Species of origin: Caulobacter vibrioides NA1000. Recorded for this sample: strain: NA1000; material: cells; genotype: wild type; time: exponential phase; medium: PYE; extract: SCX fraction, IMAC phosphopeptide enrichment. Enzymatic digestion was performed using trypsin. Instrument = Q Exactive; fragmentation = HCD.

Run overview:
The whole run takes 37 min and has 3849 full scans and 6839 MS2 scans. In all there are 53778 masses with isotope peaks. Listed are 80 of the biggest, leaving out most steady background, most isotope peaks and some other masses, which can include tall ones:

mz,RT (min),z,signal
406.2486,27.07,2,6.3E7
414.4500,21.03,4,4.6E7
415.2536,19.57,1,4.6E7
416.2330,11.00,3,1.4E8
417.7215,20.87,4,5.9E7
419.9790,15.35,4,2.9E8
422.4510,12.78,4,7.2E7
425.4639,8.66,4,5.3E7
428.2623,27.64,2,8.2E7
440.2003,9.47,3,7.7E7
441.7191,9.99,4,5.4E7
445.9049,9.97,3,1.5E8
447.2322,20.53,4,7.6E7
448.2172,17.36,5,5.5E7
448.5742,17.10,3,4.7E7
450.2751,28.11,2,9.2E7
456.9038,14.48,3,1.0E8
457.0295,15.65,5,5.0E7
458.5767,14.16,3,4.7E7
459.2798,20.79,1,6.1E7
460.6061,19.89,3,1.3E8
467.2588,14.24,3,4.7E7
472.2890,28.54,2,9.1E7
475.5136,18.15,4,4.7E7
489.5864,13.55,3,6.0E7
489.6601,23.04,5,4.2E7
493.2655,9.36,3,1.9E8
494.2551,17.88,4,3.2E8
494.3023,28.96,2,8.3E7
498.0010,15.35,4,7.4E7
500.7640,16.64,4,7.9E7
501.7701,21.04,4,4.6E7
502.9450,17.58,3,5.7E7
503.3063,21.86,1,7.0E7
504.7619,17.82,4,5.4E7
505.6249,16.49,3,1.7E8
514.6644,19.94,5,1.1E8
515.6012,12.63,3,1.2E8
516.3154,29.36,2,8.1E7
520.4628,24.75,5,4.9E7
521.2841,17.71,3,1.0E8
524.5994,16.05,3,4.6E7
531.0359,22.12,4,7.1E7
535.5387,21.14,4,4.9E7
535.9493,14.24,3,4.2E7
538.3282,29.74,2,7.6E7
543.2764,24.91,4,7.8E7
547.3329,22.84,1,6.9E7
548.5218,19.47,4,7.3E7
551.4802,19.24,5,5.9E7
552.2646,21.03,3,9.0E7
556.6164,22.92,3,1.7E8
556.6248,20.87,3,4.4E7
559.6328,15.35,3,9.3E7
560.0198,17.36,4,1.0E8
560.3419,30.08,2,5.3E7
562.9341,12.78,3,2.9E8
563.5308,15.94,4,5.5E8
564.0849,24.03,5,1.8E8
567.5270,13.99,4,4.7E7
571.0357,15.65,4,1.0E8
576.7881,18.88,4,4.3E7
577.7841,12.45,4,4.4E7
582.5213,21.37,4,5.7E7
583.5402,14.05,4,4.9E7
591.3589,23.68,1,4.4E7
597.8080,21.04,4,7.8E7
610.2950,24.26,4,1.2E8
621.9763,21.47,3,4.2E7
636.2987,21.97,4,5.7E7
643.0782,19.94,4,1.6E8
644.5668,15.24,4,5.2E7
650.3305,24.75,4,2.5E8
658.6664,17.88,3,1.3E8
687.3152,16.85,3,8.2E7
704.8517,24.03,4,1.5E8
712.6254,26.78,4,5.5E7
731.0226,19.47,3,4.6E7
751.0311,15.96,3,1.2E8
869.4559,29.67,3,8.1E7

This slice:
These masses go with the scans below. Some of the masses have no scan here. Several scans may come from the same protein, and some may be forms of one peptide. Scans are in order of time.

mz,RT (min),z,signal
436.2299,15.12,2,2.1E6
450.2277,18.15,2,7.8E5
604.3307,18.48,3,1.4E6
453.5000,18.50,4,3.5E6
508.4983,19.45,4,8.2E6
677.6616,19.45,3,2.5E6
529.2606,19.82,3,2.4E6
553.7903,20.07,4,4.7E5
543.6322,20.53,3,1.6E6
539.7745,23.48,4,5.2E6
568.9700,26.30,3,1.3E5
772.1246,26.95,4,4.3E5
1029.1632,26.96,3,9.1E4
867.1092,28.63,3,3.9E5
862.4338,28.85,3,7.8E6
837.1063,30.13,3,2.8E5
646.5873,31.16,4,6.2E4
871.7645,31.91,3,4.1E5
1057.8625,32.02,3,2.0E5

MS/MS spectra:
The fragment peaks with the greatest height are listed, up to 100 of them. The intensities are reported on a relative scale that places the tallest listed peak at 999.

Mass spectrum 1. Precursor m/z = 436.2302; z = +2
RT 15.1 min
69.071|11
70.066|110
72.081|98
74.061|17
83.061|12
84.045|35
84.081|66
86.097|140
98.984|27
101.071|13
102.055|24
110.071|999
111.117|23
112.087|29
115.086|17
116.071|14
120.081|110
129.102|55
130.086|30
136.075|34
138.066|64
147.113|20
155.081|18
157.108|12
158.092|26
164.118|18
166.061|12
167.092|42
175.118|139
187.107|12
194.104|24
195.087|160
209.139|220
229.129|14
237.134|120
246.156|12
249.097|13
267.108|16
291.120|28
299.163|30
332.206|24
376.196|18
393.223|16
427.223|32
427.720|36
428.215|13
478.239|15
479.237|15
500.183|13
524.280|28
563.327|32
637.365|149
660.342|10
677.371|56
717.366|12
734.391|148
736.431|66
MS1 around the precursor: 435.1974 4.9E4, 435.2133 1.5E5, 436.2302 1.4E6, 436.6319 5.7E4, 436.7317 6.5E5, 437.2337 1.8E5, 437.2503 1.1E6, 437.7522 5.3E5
Annotated peaks:
- y(1)+, 175.118
- y(2)+, 246.156
- y(3)+, 393.223
- y(5)+, 563.327
- y(6)+, 677.371
- y(7)+, 734.391
- b(2)+, 195.087
- b(5)+, 479.237
- y(1)-H2O+, 157.108
- y(1)-NH3+, 158.092
- y(2)-NH3+, 229.129
- y(3)-NH3+, 376.196
- y(6)-NH3+, 660.342
- y(7)-NH3+, 717.366
- b(3)-H2O+, 291.120
- a(2)+, 167.092
- prec-H2O++, 427.223
- prec-NH3++, 427.720
- Imm-L/I, 86.097
- Imm-H, 110.071
- Imm-R-NH3, 112.087
- Imm-F, 120.081
Top hit: HGNGIFAR [confident, 99%]
Protein: carbonic anhydrase (CCNA_03687, A0A0H3CE14)

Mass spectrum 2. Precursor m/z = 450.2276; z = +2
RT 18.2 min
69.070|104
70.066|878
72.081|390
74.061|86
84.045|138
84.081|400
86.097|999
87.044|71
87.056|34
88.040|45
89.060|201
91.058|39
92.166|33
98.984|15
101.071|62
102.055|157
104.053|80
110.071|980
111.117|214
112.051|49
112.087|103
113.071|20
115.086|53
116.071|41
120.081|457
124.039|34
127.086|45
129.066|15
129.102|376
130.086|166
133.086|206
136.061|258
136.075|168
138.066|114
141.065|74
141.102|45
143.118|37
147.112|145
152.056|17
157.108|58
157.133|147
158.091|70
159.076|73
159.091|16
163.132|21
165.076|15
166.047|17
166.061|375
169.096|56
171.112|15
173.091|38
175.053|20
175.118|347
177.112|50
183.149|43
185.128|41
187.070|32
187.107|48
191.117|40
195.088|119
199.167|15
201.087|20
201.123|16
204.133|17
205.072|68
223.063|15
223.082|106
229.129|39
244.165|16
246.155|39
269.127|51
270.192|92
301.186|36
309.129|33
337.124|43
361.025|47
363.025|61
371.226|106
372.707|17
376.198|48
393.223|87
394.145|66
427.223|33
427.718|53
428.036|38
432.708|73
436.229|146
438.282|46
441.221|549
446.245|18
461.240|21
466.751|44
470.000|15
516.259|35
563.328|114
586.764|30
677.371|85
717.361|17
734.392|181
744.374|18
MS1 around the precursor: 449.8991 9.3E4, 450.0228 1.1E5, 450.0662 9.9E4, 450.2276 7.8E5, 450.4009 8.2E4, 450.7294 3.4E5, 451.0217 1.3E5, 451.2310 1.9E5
Compared with scan 1, this peptide measures about 27.99 Da heavier. The peaks in common include that scan's y(1)+, y(2)+, y(3)+, y(5)+, y(6)+ and y(7)+. Shifted by that mass: that scan's b(2)+ to 223.082.
Annotated peaks:
- y(1)+, 175.118
- y(2)+, 246.155
- y(3)+, 393.223
- y(5)+, 563.328
- y(6)+, 677.371
- y(7)+, 734.392
- b(1)+, 166.061
- b(2)+, 223.082
- b(3)+, 337.124
- b(4)+, 394.145
- y(1)-H2O+, 157.108
- y(1)-NH3+, 158.091
- y(2)-NH3+, 229.129
- y(3)-NH3+, 376.198
- y(7)-NH3+, 717.361
- b(2)-H2O+, 205.072
- a(1)+, 138.066
- a(2)+, 195.088
- a(3)+, 309.129
- prec-H2O++, 441.221
- int(GI-CO), 143.118
- int(GI), 171.112
- Imm-L/I, 86.097
- Imm-N, 87.056
- Imm-H, 110.071
- Imm-R-NH3, 112.087
- Imm-F, 120.081
Top hit: (+27.99)-HGNGIFAR [fairly confident, 90%]
Protein: carbonic anhydrase (CCNA_03687, A0A0H3CE14)

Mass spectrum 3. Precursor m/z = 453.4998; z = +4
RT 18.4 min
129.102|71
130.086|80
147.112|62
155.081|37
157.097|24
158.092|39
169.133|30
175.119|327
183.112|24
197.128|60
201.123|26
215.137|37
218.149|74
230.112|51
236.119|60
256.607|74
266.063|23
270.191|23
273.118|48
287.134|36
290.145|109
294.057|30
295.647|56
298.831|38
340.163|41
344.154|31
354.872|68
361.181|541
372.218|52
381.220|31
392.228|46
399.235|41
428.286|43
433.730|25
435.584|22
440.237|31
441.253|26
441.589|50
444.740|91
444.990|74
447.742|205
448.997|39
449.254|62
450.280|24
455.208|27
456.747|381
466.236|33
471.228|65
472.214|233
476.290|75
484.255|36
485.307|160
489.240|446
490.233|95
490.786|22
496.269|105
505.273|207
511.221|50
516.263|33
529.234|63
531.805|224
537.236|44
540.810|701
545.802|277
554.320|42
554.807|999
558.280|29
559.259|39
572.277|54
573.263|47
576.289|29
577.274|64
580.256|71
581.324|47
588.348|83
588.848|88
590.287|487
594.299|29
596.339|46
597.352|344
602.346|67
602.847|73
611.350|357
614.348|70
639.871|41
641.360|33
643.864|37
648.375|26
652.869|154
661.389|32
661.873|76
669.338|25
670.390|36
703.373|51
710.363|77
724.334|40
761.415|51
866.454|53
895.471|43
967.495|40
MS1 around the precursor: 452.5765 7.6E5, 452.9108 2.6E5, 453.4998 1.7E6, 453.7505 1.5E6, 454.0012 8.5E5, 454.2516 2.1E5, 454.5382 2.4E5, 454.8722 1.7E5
Annotated peaks:
- y(1)+, 175.119
- y(2)+, 290.145
- y(3)+, 361.181
- y(4)+, 489.240
- y(5)+, 590.287
- y(5)++, 295.647
- y(6)+, 703.373
- b(3)+, 399.235
- b(5)+, 641.360
- b(7)++, 456.747
- b(8)++, 505.273
- b(9)++, 554.807
- b(10)++, 611.350
- b(11)++, 661.873
- b(11)+++, 441.589
- b(13)++, 761.415
- y(1)-NH3+, 158.092
- y(2)-NH3+, 273.118
- y(3)-NH3+, 344.154
- y(4)-H2O+, 471.228
- y(4)-NH3+, 472.214
- y(4)-H2O++, 236.119
- y(5)-H2O+, 572.277
- y(5)-NH3+, 573.263
- y(5)-NH3++, 287.134
- b(3)-H2O+, 381.220
- b(7)-H2O++, 447.742
- b(8)-H2O++, 496.269
- b(9)-H2O++, 545.802
- b(10)-H2O++, 602.346
- b(11)-H2O++, 652.869
- a(2)+, 215.137
- prec-H2O++++, 448.997
- int(PV-CO), 169.133
- int(PV), 197.128
- int(TQ), 230.112
- int(IR), 270.191
- b(10)-H2O++ isotope, 602.847
Top hit: EIRLERDPVITQADR [leaning, 65%]; else ELRLERDPVITQADR [doubtful, 35%]
Protein: Soluble lytic murein transglycosylase SdpA (sdpA, A0A0H3C7P1)

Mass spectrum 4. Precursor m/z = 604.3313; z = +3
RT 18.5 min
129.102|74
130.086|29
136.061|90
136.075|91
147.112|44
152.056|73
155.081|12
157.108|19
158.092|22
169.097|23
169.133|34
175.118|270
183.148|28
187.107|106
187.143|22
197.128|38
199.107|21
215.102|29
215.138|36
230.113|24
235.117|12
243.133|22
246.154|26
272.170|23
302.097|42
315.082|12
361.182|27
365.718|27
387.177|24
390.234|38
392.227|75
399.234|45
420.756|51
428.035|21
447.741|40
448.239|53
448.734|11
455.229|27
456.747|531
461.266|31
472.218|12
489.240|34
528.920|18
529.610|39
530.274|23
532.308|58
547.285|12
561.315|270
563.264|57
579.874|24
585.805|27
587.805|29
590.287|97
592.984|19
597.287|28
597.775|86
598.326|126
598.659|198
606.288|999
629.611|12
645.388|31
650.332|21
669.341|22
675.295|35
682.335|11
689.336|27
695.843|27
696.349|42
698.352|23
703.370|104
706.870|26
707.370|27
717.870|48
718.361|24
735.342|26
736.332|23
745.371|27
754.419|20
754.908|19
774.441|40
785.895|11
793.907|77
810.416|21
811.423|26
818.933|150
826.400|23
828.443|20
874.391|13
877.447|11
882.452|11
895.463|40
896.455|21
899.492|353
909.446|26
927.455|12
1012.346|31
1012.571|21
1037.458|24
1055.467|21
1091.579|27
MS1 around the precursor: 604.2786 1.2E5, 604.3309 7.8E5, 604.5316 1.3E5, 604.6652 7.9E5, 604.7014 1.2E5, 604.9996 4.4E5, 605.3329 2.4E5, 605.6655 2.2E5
Annotated peaks:
- y(1)+, 175.118
- y(3)+, 361.182
- y(4)+, 489.240
- y(5)+, 590.287
- y(6)+, 703.370
- y(8)+, 899.492
- y(11)++, 650.332
- y(12)++, 706.870
- y(14)+++, 561.315
- b(2)+, 243.133
- b(3)+, 399.234
- b(7)++, 456.747
- b(14)++, 818.933
- y(1)-H2O+, 157.108
- y(1)-NH3+, 158.092
- y(4)-NH3+, 472.218
- b(7)-NH3+, 895.463
- b(7)-H2O++, 447.741
- b(9)-NH3+, 1091.579
- b(14)-NH3++, 810.416
- a(2)+, 215.138
- prec-H2O+++, 598.326
- prec-NH3+++, 598.659
- y(12)++ isotope, 707.370
Top hit: EIRLERDPVITQADR [leaning, 65%]; else ELRLERDPVITQADR [doubtful, 35%]
Protein: Soluble lytic murein transglycosylase SdpA (sdpA, A0A0H3C7P1)

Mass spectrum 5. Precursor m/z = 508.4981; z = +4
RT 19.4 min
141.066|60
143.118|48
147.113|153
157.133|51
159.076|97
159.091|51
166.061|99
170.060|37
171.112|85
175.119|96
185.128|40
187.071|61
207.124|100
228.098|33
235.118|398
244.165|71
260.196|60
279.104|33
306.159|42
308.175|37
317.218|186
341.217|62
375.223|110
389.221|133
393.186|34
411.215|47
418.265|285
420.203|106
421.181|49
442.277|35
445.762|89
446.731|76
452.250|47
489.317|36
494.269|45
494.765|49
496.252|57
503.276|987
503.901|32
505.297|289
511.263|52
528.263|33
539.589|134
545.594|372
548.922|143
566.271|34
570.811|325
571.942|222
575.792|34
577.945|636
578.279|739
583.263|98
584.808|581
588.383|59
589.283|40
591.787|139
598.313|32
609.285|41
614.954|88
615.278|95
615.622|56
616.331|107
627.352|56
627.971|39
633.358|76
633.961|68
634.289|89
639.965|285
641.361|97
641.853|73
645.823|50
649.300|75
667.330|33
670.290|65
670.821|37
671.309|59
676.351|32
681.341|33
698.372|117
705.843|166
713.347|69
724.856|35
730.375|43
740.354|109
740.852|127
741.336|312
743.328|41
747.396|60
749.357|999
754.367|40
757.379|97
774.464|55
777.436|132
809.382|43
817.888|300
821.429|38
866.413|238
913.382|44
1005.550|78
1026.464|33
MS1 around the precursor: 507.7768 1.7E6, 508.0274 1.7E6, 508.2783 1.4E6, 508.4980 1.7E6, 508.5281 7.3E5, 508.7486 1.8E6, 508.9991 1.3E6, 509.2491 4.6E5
Annotated peaks:
- y(1)+, 175.119
- y(2)+, 306.159
- y(3)+, 420.203
- y(4)+, 583.263
- y(5)+, 670.290
- y(6)+, 741.336
- y(8)+, 913.382
- y(9)+, 1026.464
- y(10)++, 591.787
- y(11)++, 649.300
- y(12)++, 705.843
- y(13)++, 749.357
- y(14)++, 817.888
- y(14)+++, 545.594
- y(15)++, 866.413
- y(15)+++, 577.945
- y(17)+++, 639.965
- b(2)+, 171.112
- b(12)++, 645.823
- b(13)++, 681.341
- b(14)++, 724.856
- y(13)-H2O++, 740.354
- a(2)+, 143.118
- int(GEPH), 421.181
- y(15)+++ isotope, 578.279
- y(13)-H2O++ isotope, 740.852
Top hit: LGEPHSIDRLGDASYNMR [confident, 99%]
Protein: Soluble lytic murein transglycosylase SdpA (sdpA, A0A0H3C7P1)
Further peaks fit a co-eluting peptide: LATRPTHLDYLNQSTGLK [z=4] - y(1)+ 147.113, b(2)+ 185.128, y(2)+ 260.196, y(3)+ 317.218, y(4)+ 418.265, b(4)+ 442.277, y(5)+ 505.297, y(6)+ 633.358, y(7)+ 747.396, b(7)+ 777.436, b(9)+ 1005.550

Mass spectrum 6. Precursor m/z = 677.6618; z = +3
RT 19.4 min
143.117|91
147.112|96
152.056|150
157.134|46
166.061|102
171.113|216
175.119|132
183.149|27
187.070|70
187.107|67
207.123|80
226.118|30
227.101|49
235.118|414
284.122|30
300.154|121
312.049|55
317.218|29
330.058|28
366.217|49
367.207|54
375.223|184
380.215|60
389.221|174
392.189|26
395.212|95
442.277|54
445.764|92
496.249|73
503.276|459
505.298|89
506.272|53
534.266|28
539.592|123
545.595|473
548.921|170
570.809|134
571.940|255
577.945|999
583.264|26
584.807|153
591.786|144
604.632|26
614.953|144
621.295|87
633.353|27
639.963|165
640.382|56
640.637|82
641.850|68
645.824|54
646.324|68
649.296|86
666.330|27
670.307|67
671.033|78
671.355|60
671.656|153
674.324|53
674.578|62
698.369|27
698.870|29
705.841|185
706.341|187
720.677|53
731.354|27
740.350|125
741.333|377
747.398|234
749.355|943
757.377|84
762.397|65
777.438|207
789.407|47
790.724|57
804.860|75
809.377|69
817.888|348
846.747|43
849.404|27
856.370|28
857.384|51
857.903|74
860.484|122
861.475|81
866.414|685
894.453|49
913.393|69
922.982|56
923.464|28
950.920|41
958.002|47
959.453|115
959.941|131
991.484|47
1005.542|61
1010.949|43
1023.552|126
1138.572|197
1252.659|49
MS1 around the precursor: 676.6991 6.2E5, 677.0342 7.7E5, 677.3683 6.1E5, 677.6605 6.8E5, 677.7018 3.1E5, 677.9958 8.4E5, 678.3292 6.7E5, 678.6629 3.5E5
The same neutral mass as scan 5, at another charge and at about the same time. Recurring here: scan 5's y(10)++, y(11)++, y(12)++, y(13)++, y(14)++, y(15)++, y(15)+++ and y(17)+++.
Annotated peaks:
- y(1)+, 175.119
- y(4)+, 583.264
- y(6)+, 741.333
- y(10)++, 591.786
- y(11)++, 649.296
- y(12)++, 705.841
- y(13)++, 749.355
- y(14)++, 817.888
- y(15)++, 866.414
- y(15)+++, 577.945
- y(17)++, 959.453
- y(17)+++, 639.963
- b(2)+, 171.113
- b(3)+, 300.154
- b(5)+, 534.266
- b(6)+, 621.295
- b(8)+, 849.404
- b(12)++, 645.824
- y(13)-H2O++, 740.350
- y(14)-NH3++, 809.377
- y(15)-NH3++, 857.903
- a(2)+, 143.117
- a(5)+, 506.272
- prec-H2O+++, 671.656
- int(GEP), 284.122
- b(12)++ isotope, 646.324
- y(12)++ isotope, 706.341
Top hit: LGEPHSIDRLGDASYNMR [confident, 99%]
Protein: Soluble lytic murein transglycosylase SdpA (sdpA, A0A0H3C7P1)
Further peaks fit a co-eluting peptide: LATRPTHLDYLNQSTGLK [z=3] - y(1)+ 147.112, y(3)+ 317.218, b(4)+ 442.277, y(5)+ 505.298, y(6)+ 633.353, y(7)+ 747.398, b(7)+ 777.438, y(8)+ 860.484, b(9)+ 1005.542, y(10)+ 1138.572

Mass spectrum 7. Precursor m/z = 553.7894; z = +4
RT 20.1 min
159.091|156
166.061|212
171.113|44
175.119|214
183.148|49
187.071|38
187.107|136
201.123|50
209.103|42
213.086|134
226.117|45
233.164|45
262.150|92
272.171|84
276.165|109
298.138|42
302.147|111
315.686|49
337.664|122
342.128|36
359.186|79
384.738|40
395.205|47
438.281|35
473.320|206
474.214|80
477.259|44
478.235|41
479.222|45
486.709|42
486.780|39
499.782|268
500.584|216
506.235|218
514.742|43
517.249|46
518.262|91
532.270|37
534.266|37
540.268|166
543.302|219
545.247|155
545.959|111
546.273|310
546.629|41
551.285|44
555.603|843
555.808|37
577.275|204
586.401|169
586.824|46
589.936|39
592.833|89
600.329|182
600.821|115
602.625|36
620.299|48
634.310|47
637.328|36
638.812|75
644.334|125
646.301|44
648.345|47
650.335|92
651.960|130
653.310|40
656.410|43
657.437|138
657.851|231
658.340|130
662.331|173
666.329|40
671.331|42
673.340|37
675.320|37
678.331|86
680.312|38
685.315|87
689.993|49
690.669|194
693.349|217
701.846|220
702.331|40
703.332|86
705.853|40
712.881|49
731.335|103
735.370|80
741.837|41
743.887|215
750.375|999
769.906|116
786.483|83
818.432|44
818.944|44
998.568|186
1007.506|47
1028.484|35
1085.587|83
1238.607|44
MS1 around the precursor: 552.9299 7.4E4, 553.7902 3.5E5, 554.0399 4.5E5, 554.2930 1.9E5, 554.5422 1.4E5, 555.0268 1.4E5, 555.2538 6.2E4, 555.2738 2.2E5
Annotated peaks:
- y(4)+, 473.320
- y(5)+, 586.401
- y(6)+, 657.437
- y(7)+, 786.483
- y(9)+, 998.568
- y(9)++, 499.782
- y(10)+, 1085.587
- y(10)++, 543.302
- y(11)++, 592.833
- y(14)++, 769.906
- y(15)++, 818.432
- y(15)+++, 545.959
- b(3)+, 298.138
- b(5)+, 506.235
- b(6)+, 577.275
- b(7)++, 337.664
- b(10)+, 1028.484
- b(10)++, 514.742
- y(7)-H2O++, 384.738
- y(12)-H2O++, 648.345
- y(13)-NH3++, 712.881
- a(5)+, 478.235
- int(PDE), 342.128
Top hit: APEAHAPPQEVSPDEALGRLK [confident, 99%]
Protein: carbonic anhydrase (CCNA_03687, A0A0H3CE14)

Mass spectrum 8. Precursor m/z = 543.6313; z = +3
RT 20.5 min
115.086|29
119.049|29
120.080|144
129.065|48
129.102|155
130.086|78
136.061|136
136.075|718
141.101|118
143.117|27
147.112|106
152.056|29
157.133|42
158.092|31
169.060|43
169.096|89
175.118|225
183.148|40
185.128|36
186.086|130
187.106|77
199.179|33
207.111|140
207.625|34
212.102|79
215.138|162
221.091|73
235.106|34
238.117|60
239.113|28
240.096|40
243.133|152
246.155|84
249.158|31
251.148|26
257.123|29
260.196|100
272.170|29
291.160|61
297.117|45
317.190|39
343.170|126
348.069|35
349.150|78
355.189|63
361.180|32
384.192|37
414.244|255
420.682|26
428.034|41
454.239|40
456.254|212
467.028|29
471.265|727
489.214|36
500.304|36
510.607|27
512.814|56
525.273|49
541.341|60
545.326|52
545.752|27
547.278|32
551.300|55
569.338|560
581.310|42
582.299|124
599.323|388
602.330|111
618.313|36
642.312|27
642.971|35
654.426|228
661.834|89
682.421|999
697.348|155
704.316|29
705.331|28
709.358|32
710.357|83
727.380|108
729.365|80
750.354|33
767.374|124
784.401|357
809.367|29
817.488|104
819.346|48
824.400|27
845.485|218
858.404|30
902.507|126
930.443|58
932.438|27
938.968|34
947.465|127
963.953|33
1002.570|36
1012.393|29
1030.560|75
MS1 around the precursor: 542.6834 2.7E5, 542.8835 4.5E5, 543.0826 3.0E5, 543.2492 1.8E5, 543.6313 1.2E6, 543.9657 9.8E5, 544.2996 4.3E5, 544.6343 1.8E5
Annotated peaks:
- y(1)+, 175.118
- y(2)+, 246.155
- y(3)+, 317.190
- y(4)+, 414.244
- y(4)++, 207.625
- y(5)+, 471.265
- y(6)+, 599.323
- y(7)+, 727.380
- y(8)+, 784.401
- y(9)+, 947.465
- b(3)+, 343.170
- b(4)+, 456.254
- b(5)+, 569.338
- b(6)+, 682.421
- b(7)+, 845.485
- b(8)+, 902.507
- b(9)+, 1030.560
- y(1)-NH3+, 158.092
- y(5)-NH3+, 454.239
- y(6)-NH3+, 582.299
- y(7)-NH3+, 710.357
- y(8)-NH3+, 767.374
- y(8)-NH3++, 384.192
- y(9)-NH3+, 930.443
- a(5)+, 541.341
- a(6)+, 654.426
- a(7)+, 817.488
- a(9)+, 1002.570
- int(PA-CO), 141.101
- int(PA), 169.096
- int(GQ), 186.086
- int(YG), 221.091
- int(QQ), 257.123
- int(YGQ), 349.150
- Imm-Y, 136.075
Top hit: RADILLYGQQGPAAR [confident, 99%]
Protein: Soluble lytic murein transglycosylase SdpA (sdpA, A0A0H3C7P1)

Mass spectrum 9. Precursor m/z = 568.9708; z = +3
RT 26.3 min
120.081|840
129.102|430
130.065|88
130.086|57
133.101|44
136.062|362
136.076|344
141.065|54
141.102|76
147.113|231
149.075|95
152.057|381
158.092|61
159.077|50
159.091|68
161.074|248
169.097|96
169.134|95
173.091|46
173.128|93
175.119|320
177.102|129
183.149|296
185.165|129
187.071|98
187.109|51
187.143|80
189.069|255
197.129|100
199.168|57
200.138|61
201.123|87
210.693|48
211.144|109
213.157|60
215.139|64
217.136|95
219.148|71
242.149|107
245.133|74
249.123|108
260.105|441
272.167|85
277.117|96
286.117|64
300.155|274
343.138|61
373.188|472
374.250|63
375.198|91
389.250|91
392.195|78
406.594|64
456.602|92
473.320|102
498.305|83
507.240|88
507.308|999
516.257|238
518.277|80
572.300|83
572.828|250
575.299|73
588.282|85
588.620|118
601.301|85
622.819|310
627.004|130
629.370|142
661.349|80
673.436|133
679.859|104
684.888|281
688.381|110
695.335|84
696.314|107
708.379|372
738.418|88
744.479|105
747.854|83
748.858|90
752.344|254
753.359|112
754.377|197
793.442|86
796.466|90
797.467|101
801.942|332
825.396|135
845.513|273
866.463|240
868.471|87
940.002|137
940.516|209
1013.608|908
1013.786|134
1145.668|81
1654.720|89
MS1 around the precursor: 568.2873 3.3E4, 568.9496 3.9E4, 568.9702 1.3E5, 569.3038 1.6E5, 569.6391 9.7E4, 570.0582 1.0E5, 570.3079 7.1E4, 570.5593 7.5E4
Annotated peaks:
- y(1)+, 147.113
- y(3)+, 374.250
- y(4)+, 473.320
- y(6)+, 673.436
- y(7)+, 744.479
- y(8)+, 845.513
- y(10)+, 1013.608
- y(10)++, 507.308
- y(11)++, 572.828
- y(12)++, 629.370
- b(2)+, 189.069
- y(1)-H2O+, 129.102
- y(1)-NH3+, 130.086
- y(10)-H2O++, 498.305
- y(13)-NH3++, 684.888
- a(2)+, 161.074
- int(MQL), 373.188
Top hit: GMMQLMPATASLVARK [confident, 99%]
Protein: Soluble lytic murein transglycosylase SdpA (sdpA, A0A0H3C7P1)

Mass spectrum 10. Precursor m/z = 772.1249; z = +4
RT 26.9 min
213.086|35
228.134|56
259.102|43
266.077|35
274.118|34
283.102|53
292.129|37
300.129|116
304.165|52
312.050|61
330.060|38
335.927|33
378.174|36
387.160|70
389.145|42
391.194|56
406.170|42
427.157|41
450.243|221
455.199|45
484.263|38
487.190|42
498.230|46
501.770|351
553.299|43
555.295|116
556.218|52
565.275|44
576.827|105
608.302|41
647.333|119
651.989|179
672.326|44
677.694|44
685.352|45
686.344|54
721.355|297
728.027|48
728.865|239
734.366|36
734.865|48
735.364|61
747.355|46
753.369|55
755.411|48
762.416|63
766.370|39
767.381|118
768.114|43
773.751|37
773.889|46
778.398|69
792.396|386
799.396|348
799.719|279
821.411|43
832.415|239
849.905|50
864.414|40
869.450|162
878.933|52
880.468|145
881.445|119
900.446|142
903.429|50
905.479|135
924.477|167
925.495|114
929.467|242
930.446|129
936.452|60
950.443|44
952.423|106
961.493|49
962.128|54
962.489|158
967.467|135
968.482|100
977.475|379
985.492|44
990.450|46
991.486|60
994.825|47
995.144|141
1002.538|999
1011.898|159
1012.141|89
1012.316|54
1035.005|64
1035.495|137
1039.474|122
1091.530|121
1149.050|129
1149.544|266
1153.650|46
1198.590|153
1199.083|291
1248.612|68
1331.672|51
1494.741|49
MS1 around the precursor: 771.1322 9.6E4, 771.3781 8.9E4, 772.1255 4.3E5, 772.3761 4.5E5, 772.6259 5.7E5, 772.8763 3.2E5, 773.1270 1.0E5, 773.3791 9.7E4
Annotated peaks:
- y(3)+, 450.243
- y(4)+, 565.275
- y(6)+, 721.355
- y(7)+, 792.396
- y(8)+, 905.479
- y(9)+, 1002.538
- y(9)++, 501.770
- y(12)++, 647.333
- y(13)++, 728.865
- y(17)++, 977.475
- y(17)+++, 651.989
- y(18)++, 1035.005
- y(19)++, 1091.530
- y(19)+++, 728.027
- y(20)++, 1149.050
- y(20)+++, 766.370
- y(21)++, 1198.590
- y(21)+++, 799.396
- y(22)+++, 832.415
- y(23)+++, 881.445
- y(24)+++, 900.446
- y(25)+++, 929.467
- y(26)+++, 967.467
- b(3)+, 300.129
- b(4)+, 387.160
- y(9)-NH3+, 985.492
- y(17)-H2O++, 968.482
- b(3)-NH3+, 283.102
- b(5)-NH3+, 427.157
- int(DP), 213.086
- int(AGV), 228.134
- int(NSG), 259.102
- int(SGF-H2O), 274.118
- int(SGF), 292.129
- int(GFV), 304.165
- int(SGFV), 391.194
- int(NSGF), 406.170
- int(YPGH), 455.199
- int(DPER), 498.230
- int(PLAGVD), 553.299
- y(20)++ isotope, 1149.544
- y(21)++ isotope, 1199.083
Top hit: NANSGFVVDIDPERDYPGHPLAGVDFQR [confident, 99%]
Protein: FAD-dependent dehydrogenase (CCNA_01490, A0A0H3C7H0)

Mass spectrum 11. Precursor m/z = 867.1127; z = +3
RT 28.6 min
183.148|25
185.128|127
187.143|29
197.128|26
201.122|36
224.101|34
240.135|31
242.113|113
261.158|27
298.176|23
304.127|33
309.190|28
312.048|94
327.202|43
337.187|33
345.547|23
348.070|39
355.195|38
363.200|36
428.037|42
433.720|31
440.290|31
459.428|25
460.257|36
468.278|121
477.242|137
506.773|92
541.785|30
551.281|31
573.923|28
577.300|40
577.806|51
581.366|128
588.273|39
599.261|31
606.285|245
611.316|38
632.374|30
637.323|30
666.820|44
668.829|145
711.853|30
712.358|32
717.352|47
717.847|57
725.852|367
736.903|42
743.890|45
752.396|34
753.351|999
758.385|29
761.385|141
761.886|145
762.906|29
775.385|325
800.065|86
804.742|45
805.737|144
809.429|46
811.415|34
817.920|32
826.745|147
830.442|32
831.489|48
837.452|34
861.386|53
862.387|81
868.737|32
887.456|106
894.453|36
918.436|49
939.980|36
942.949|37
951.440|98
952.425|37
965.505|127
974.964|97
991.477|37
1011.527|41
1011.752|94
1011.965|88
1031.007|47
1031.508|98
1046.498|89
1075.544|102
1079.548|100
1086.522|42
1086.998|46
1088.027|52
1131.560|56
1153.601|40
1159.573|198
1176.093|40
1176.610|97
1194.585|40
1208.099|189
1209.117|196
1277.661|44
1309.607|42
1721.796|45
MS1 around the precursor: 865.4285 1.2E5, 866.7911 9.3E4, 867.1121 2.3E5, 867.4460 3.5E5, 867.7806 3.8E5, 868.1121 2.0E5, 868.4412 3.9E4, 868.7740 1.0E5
Annotated peaks:
- y(3)+, 363.200
- y(4)+, 477.242
- y(5)+, 606.285
- y(6)+, 753.351
- y(7)++, 433.720
- y(8)+, 965.505
- y(9)+, 1079.548
- y(10)+, 1194.585
- y(11)+, 1309.607
- y(15)++, 861.386
- y(18)++, 1031.007
- y(21)++, 1159.573
- y(22)++, 1208.099
- y(22)+++, 805.737
- b(2)+, 185.128
- b(16)++, 817.920
- y(5)-H2O+, 588.273
- int(PGS-H2O), 224.101
- int(PGS), 242.113
- int(NVI), 327.202
- int(PGSL), 355.195
- int(PGSLL), 468.278
- int(PGSLLL), 581.366
- y(18)++ isotope, 1031.508
Top hit: LAPGSLLLLHGM(+15.99)ADDNVIFENSTR [confident, 99%]
Protein: Xaa-pro dipeptidyl-peptidase (CCNA_02237, A0A0H3CBJ5)

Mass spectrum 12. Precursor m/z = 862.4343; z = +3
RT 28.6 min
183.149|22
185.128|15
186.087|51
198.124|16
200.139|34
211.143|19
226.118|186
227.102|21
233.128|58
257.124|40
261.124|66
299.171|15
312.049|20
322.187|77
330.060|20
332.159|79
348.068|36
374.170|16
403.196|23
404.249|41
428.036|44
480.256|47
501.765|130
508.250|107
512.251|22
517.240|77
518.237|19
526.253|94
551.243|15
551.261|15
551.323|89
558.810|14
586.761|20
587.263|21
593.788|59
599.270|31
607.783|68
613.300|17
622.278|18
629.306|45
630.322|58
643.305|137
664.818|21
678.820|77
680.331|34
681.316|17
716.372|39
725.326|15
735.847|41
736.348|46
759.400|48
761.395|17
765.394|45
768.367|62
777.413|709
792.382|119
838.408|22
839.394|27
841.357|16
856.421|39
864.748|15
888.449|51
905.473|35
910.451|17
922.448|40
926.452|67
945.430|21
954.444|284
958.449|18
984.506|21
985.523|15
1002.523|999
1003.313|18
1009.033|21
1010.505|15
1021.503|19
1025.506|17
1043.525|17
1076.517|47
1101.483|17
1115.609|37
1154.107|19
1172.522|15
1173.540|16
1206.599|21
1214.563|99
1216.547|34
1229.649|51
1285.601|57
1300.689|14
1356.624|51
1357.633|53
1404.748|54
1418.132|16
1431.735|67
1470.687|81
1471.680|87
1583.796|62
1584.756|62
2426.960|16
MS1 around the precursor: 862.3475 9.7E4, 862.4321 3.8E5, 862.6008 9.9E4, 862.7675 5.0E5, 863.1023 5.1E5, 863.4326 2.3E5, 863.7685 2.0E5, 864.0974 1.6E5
Annotated peaks:
- y(4)+, 404.249
- y(5)+, 551.323
- y(7)+, 777.413
- y(8)+, 905.473
- y(9)+, 1002.523
- y(9)++, 501.765
- y(10)+, 1115.609
- y(11)+, 1229.649
- y(12)+, 1300.689
- b(2)+, 185.128
- b(5)+, 508.250
- b(7)+, 768.367
- b(8)+, 954.444
- b(9)++, 526.253
- b(10)+, 1214.563
- b(10)++, 607.783
- b(11)+, 1285.601
- b(11)++, 643.305
- b(12)+, 1356.624
- b(12)++, 678.820
- b(13)+, 1470.687
- b(13)++, 735.847
- b(14)++, 792.382
- y(7)-H2O+, 759.400
- y(8)-NH3+, 888.449
- y(9)-H2O+, 984.506
- b(9)-H2O++, 517.240
- a(5)+, 480.256
- a(8)+, 926.452
- prec-H2O+++, 856.421
- int(LP-CO), 183.149
- int(AN), 186.087
- int(PQ-CO), 198.124
- int(LP), 211.143
- int(PQ), 226.118
- int(PE), 227.102
- int(PY-CO), 233.128
- int(AAN), 257.124
- int(PY), 261.124
- int(ANL), 299.171
- int(PYA), 332.159
- int(PEF), 374.170
- int(PYAA), 403.196
- int(WPYA), 518.237
- int(PYAANL), 630.322
- b(13)++ isotope, 736.348
- b(12)+ isotope, 1357.633
- b(13)+ isotope, 1471.680
Top hit: LAEGHPYWPYAANLPQPEFGSLK [confident, 99%]
Protein: Xaa-pro dipeptidyl-peptidase (CCNA_02237, A0A0H3CBJ5)

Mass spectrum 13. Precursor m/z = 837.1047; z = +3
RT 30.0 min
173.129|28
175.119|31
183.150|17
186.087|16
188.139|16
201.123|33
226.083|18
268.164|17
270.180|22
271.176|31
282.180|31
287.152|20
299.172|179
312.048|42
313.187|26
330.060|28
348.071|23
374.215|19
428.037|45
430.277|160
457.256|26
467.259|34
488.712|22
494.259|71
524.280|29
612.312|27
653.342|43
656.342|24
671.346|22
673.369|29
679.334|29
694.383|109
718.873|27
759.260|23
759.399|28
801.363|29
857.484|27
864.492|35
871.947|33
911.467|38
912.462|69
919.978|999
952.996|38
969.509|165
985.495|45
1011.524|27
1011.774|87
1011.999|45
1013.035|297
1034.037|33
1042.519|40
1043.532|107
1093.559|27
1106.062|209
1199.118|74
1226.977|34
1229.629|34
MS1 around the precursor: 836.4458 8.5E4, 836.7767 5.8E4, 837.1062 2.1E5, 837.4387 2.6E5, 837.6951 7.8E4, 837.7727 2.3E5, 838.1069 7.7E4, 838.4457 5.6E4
Annotated peaks:
- y(1)+, 175.119
- y(4)+, 430.277
- y(6)+, 673.369
- y(8)+, 857.484
- y(10)+, 1043.532
- y(11)+, 1229.629
- y(17)++, 919.978
- y(18)++, 969.509
- y(19)++, 1013.035
- y(20)++, 1106.062
- b(3)+, 299.172
- b(6)+, 671.346
- y(6)-NH3+, 656.342
- y(17)-NH3++, 911.467
- b(6)-H2O+, 653.342
- a(3)+, 271.176
- int(GQ), 186.087
- int(ALQ), 313.187
Top hit: LGQWSVPGGRLEWGEALQDAALR [fairly confident, 90%]
Protein: ADP-ribose pyrophosphatase, nudix family (CCNA_03493, A0A0H3CCE5)

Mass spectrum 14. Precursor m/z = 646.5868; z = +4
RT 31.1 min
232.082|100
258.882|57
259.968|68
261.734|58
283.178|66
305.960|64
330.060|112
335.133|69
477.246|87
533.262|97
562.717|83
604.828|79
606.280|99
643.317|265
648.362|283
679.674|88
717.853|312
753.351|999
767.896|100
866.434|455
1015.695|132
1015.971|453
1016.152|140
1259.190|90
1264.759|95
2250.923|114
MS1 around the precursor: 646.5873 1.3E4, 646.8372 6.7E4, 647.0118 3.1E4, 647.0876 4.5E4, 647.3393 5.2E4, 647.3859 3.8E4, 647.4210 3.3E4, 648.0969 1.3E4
Compared with scan 11, the neutral mass is about 16.00 Da lighter. Shared peaks include scan 11's y(4)+, y(5)+ and y(6)+.
Annotated peaks:
- y(4)+, 477.246
- y(5)+, 606.280
- y(6)+, 753.351
- y(7)+, 866.434
Top hit: LAPGSLLLLHGMADDNVIFENSTR [tentative, 60%]
Protein: Xaa-pro dipeptidyl-peptidase (CCNA_02237, A0A0H3CBJ5), if the peptide is right

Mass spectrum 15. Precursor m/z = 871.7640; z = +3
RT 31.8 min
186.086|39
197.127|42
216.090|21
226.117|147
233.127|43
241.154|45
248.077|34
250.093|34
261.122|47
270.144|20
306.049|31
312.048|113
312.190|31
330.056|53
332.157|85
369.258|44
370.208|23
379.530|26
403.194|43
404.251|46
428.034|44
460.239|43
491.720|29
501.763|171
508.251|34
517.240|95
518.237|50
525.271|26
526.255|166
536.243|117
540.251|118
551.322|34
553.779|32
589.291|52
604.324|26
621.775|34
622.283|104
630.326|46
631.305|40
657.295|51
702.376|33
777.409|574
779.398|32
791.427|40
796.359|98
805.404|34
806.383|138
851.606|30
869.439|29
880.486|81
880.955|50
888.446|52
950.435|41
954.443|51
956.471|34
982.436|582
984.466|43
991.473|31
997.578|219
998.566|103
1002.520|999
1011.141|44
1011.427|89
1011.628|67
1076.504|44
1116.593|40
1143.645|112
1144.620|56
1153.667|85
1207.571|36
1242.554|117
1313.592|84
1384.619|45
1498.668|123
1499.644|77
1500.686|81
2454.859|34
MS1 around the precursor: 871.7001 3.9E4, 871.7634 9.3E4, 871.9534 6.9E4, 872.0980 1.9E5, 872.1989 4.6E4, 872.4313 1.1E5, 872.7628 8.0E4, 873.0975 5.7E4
Against scan 12, the neutral mass is about 27.99 Da heavier. Shared peaks include scan 12's y(4)+, y(5)+, y(7)+, y(9)+ and y(9)++. Moved by the same mass, divided by the ion's charge: that scan's b(5)+ to 536.243, b(7)+ to 796.359, b(8)+ to 982.436, b(9)++ to 540.251, b(10)+ to 1242.554.
Annotated peaks:
- y(4)+, 404.251
- y(5)+, 551.322
- y(7)+, 777.409
- y(9)+, 1002.520
- y(9)++, 501.763
- b(5)+, 536.243
- b(7)+, 796.359
- b(8)+, 982.436
- b(8)++, 491.720
- b(9)++, 540.251
- b(10)+, 1242.554
- b(10)++, 621.775
- b(11)+, 1313.592
- b(11)++, 657.295
- b(12)+, 1384.619
- b(13)+, 1498.668
- b(14)++, 806.383
- y(8)-NH3+, 888.446
- b(5)-H2O+, 518.237
- a(5)+, 508.251
- a(8)+, 954.443
- int(AN), 186.086
- int(PQ), 226.117
- int(PY-CO), 233.127
- int(PY), 261.122
- int(PYA), 332.157
- int(AANL), 370.208
- int(PYAA), 403.194
- int(PYAAN), 517.240
- int(PYAANL), 630.326
- int(PEFGSL), 631.305
Top hit: (+27.99)-LAEGHPYWPYAANLPQPEFGSLK [tentative, 55%]
Protein: Xaa-pro dipeptidyl-peptidase (CCNA_02237, A0A0H3CBJ5), if the peptide is right

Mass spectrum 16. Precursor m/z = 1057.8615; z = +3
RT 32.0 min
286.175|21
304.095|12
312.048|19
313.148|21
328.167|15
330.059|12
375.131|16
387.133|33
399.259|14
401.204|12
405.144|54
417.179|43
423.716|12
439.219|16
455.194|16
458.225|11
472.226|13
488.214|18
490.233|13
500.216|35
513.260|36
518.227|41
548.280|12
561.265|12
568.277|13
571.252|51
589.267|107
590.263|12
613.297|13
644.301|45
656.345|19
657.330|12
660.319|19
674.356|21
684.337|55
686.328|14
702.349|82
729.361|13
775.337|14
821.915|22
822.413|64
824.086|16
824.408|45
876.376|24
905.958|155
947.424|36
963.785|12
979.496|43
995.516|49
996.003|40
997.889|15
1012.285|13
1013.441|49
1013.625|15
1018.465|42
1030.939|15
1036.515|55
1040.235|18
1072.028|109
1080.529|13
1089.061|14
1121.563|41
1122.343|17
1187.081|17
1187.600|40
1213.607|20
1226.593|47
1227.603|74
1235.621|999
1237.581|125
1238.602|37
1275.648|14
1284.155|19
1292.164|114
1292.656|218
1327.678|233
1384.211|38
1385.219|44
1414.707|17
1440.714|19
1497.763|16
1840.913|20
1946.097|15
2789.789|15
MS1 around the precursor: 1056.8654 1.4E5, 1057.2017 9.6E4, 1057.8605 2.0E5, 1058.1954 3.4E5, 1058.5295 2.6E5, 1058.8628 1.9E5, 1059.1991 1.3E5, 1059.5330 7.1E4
Annotated peaks:
- y(14)++, 821.915
- y(16)++, 905.958
- y(17)++, 979.496
- y(18)++, 1036.515
- y(19)++, 1072.028
- y(20)++, 1121.563
- y(21)++, 1187.081
- y(22)++, 1235.621
- y(23)++, 1292.164
- y(24)++, 1327.678
- y(25)++, 1384.211
- b(3)+, 304.095
- b(4)+, 405.144
- b(5)+, 518.227
- b(6)+, 589.267
- b(7)+, 702.349
- y(22)-H2O++, 1226.593
- b(4)-H2O+, 387.133
- b(5)-H2O+, 500.216
- b(6)-H2O+, 571.252
- b(7)-H2O+, 684.337
- b(14)-H2O+, 1440.714
- a(5)+, 490.233
- a(7)+, 674.356
- int(TLA), 286.175
- int(PMV), 328.167
- int(TLAL), 399.259
- int(DTLA), 401.204
- int(PMVANF), 660.319
- y(23)++ isotope, 1292.656
Top hit: GMDTLALPMVANFPAPPTEEASTAIWRER [fairly confident, 90%]
Protein: Soluble lytic murein transglycosylase SdpA (sdpA, A0A0H3C7P1)

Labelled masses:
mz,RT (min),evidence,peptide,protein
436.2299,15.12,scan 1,HGNGIFAR,carbonic anhydrase (A0A0H3CE14)
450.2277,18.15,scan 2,(+27.99)-HGNGIFAR,carbonic anhydrase (A0A0H3CE14)
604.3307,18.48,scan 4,EIRLERDPVITQADR (I or L uncertain),sdpA
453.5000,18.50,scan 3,EIRLERDPVITQADR (I or L uncertain),sdpA
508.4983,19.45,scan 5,LGEPHSIDRLGDASYNMR,sdpA
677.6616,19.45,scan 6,LGEPHSIDRLGDASYNMR,sdpA
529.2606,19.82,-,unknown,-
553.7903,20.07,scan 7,APEAHAPPQEVSPDEALGRLK,carbonic anhydrase (A0A0H3CE14)
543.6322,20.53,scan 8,RADILLYGQQGPAAR,sdpA
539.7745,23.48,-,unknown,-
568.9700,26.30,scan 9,GMMQLMPATASLVARK,sdpA
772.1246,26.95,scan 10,NANSGFVVDIDPERDYPGHPLAGVDFQR,FAD-dependent dehydrogenase (A0A0H3C7H0)
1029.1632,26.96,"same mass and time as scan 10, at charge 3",NANSGFVVDIDPERDYPGHPLAGVDFQR,FAD-dependent dehydrogenase (A0A0H3C7H0)
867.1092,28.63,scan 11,LAPGSLLLLHGM(+15.99)ADDNVIFENSTR,Xaa-pro dipeptidyl-peptidase (A0A0H3CBJ5)
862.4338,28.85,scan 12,LAEGHPYWPYAANLPQPEFGSLK,Xaa-pro dipeptidyl-peptidase (A0A0H3CBJ5)
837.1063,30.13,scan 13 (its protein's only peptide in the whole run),LGQWSVPGGRLEWGEALQDAALR,"ADP-ribose pyrophosphatase, nudix family (A0A0H3CCE5) (rests on one peptide)"
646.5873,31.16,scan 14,LAPGSLLLLHGMADDNVIFENSTR (uncertain),"Xaa-pro dipeptidyl-peptidase (A0A0H3CBJ5), if the peptide is right"
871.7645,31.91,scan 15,(+27.99)-LAEGHPYWPYAANLPQPEFGSLK (uncertain),"Xaa-pro dipeptidyl-peptidase (A0A0H3CBJ5), if the peptide is right"
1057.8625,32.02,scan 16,GMDTLALPMVANFPAPPTEEASTAIWRER,sdpA

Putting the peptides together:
- Scans 1, 2 and 7: 2 peptides of carbonic anhydrase (CCNA_03687, A0A0H3CE14). These scans cover residues 70-98 of its 275 residues.
- Scans 3, 4, 5, 6, 8, 9 and 16: 5 peptides of Soluble lytic murein transglycosylase SdpA (sdpA, A0A0H3C7P1). These scans cover residues 209-223, 279-307, 423-437 and 554-587 of its 699 residues.
- Scans 11 and 12: 2 peptides of Xaa-pro dipeptidyl-peptidase (CCNA_02237, A0A0H3CBJ5). These scans cover residues 469-491 and 666-689 of its 738 residues. Scans 14 and 15 may belong here too.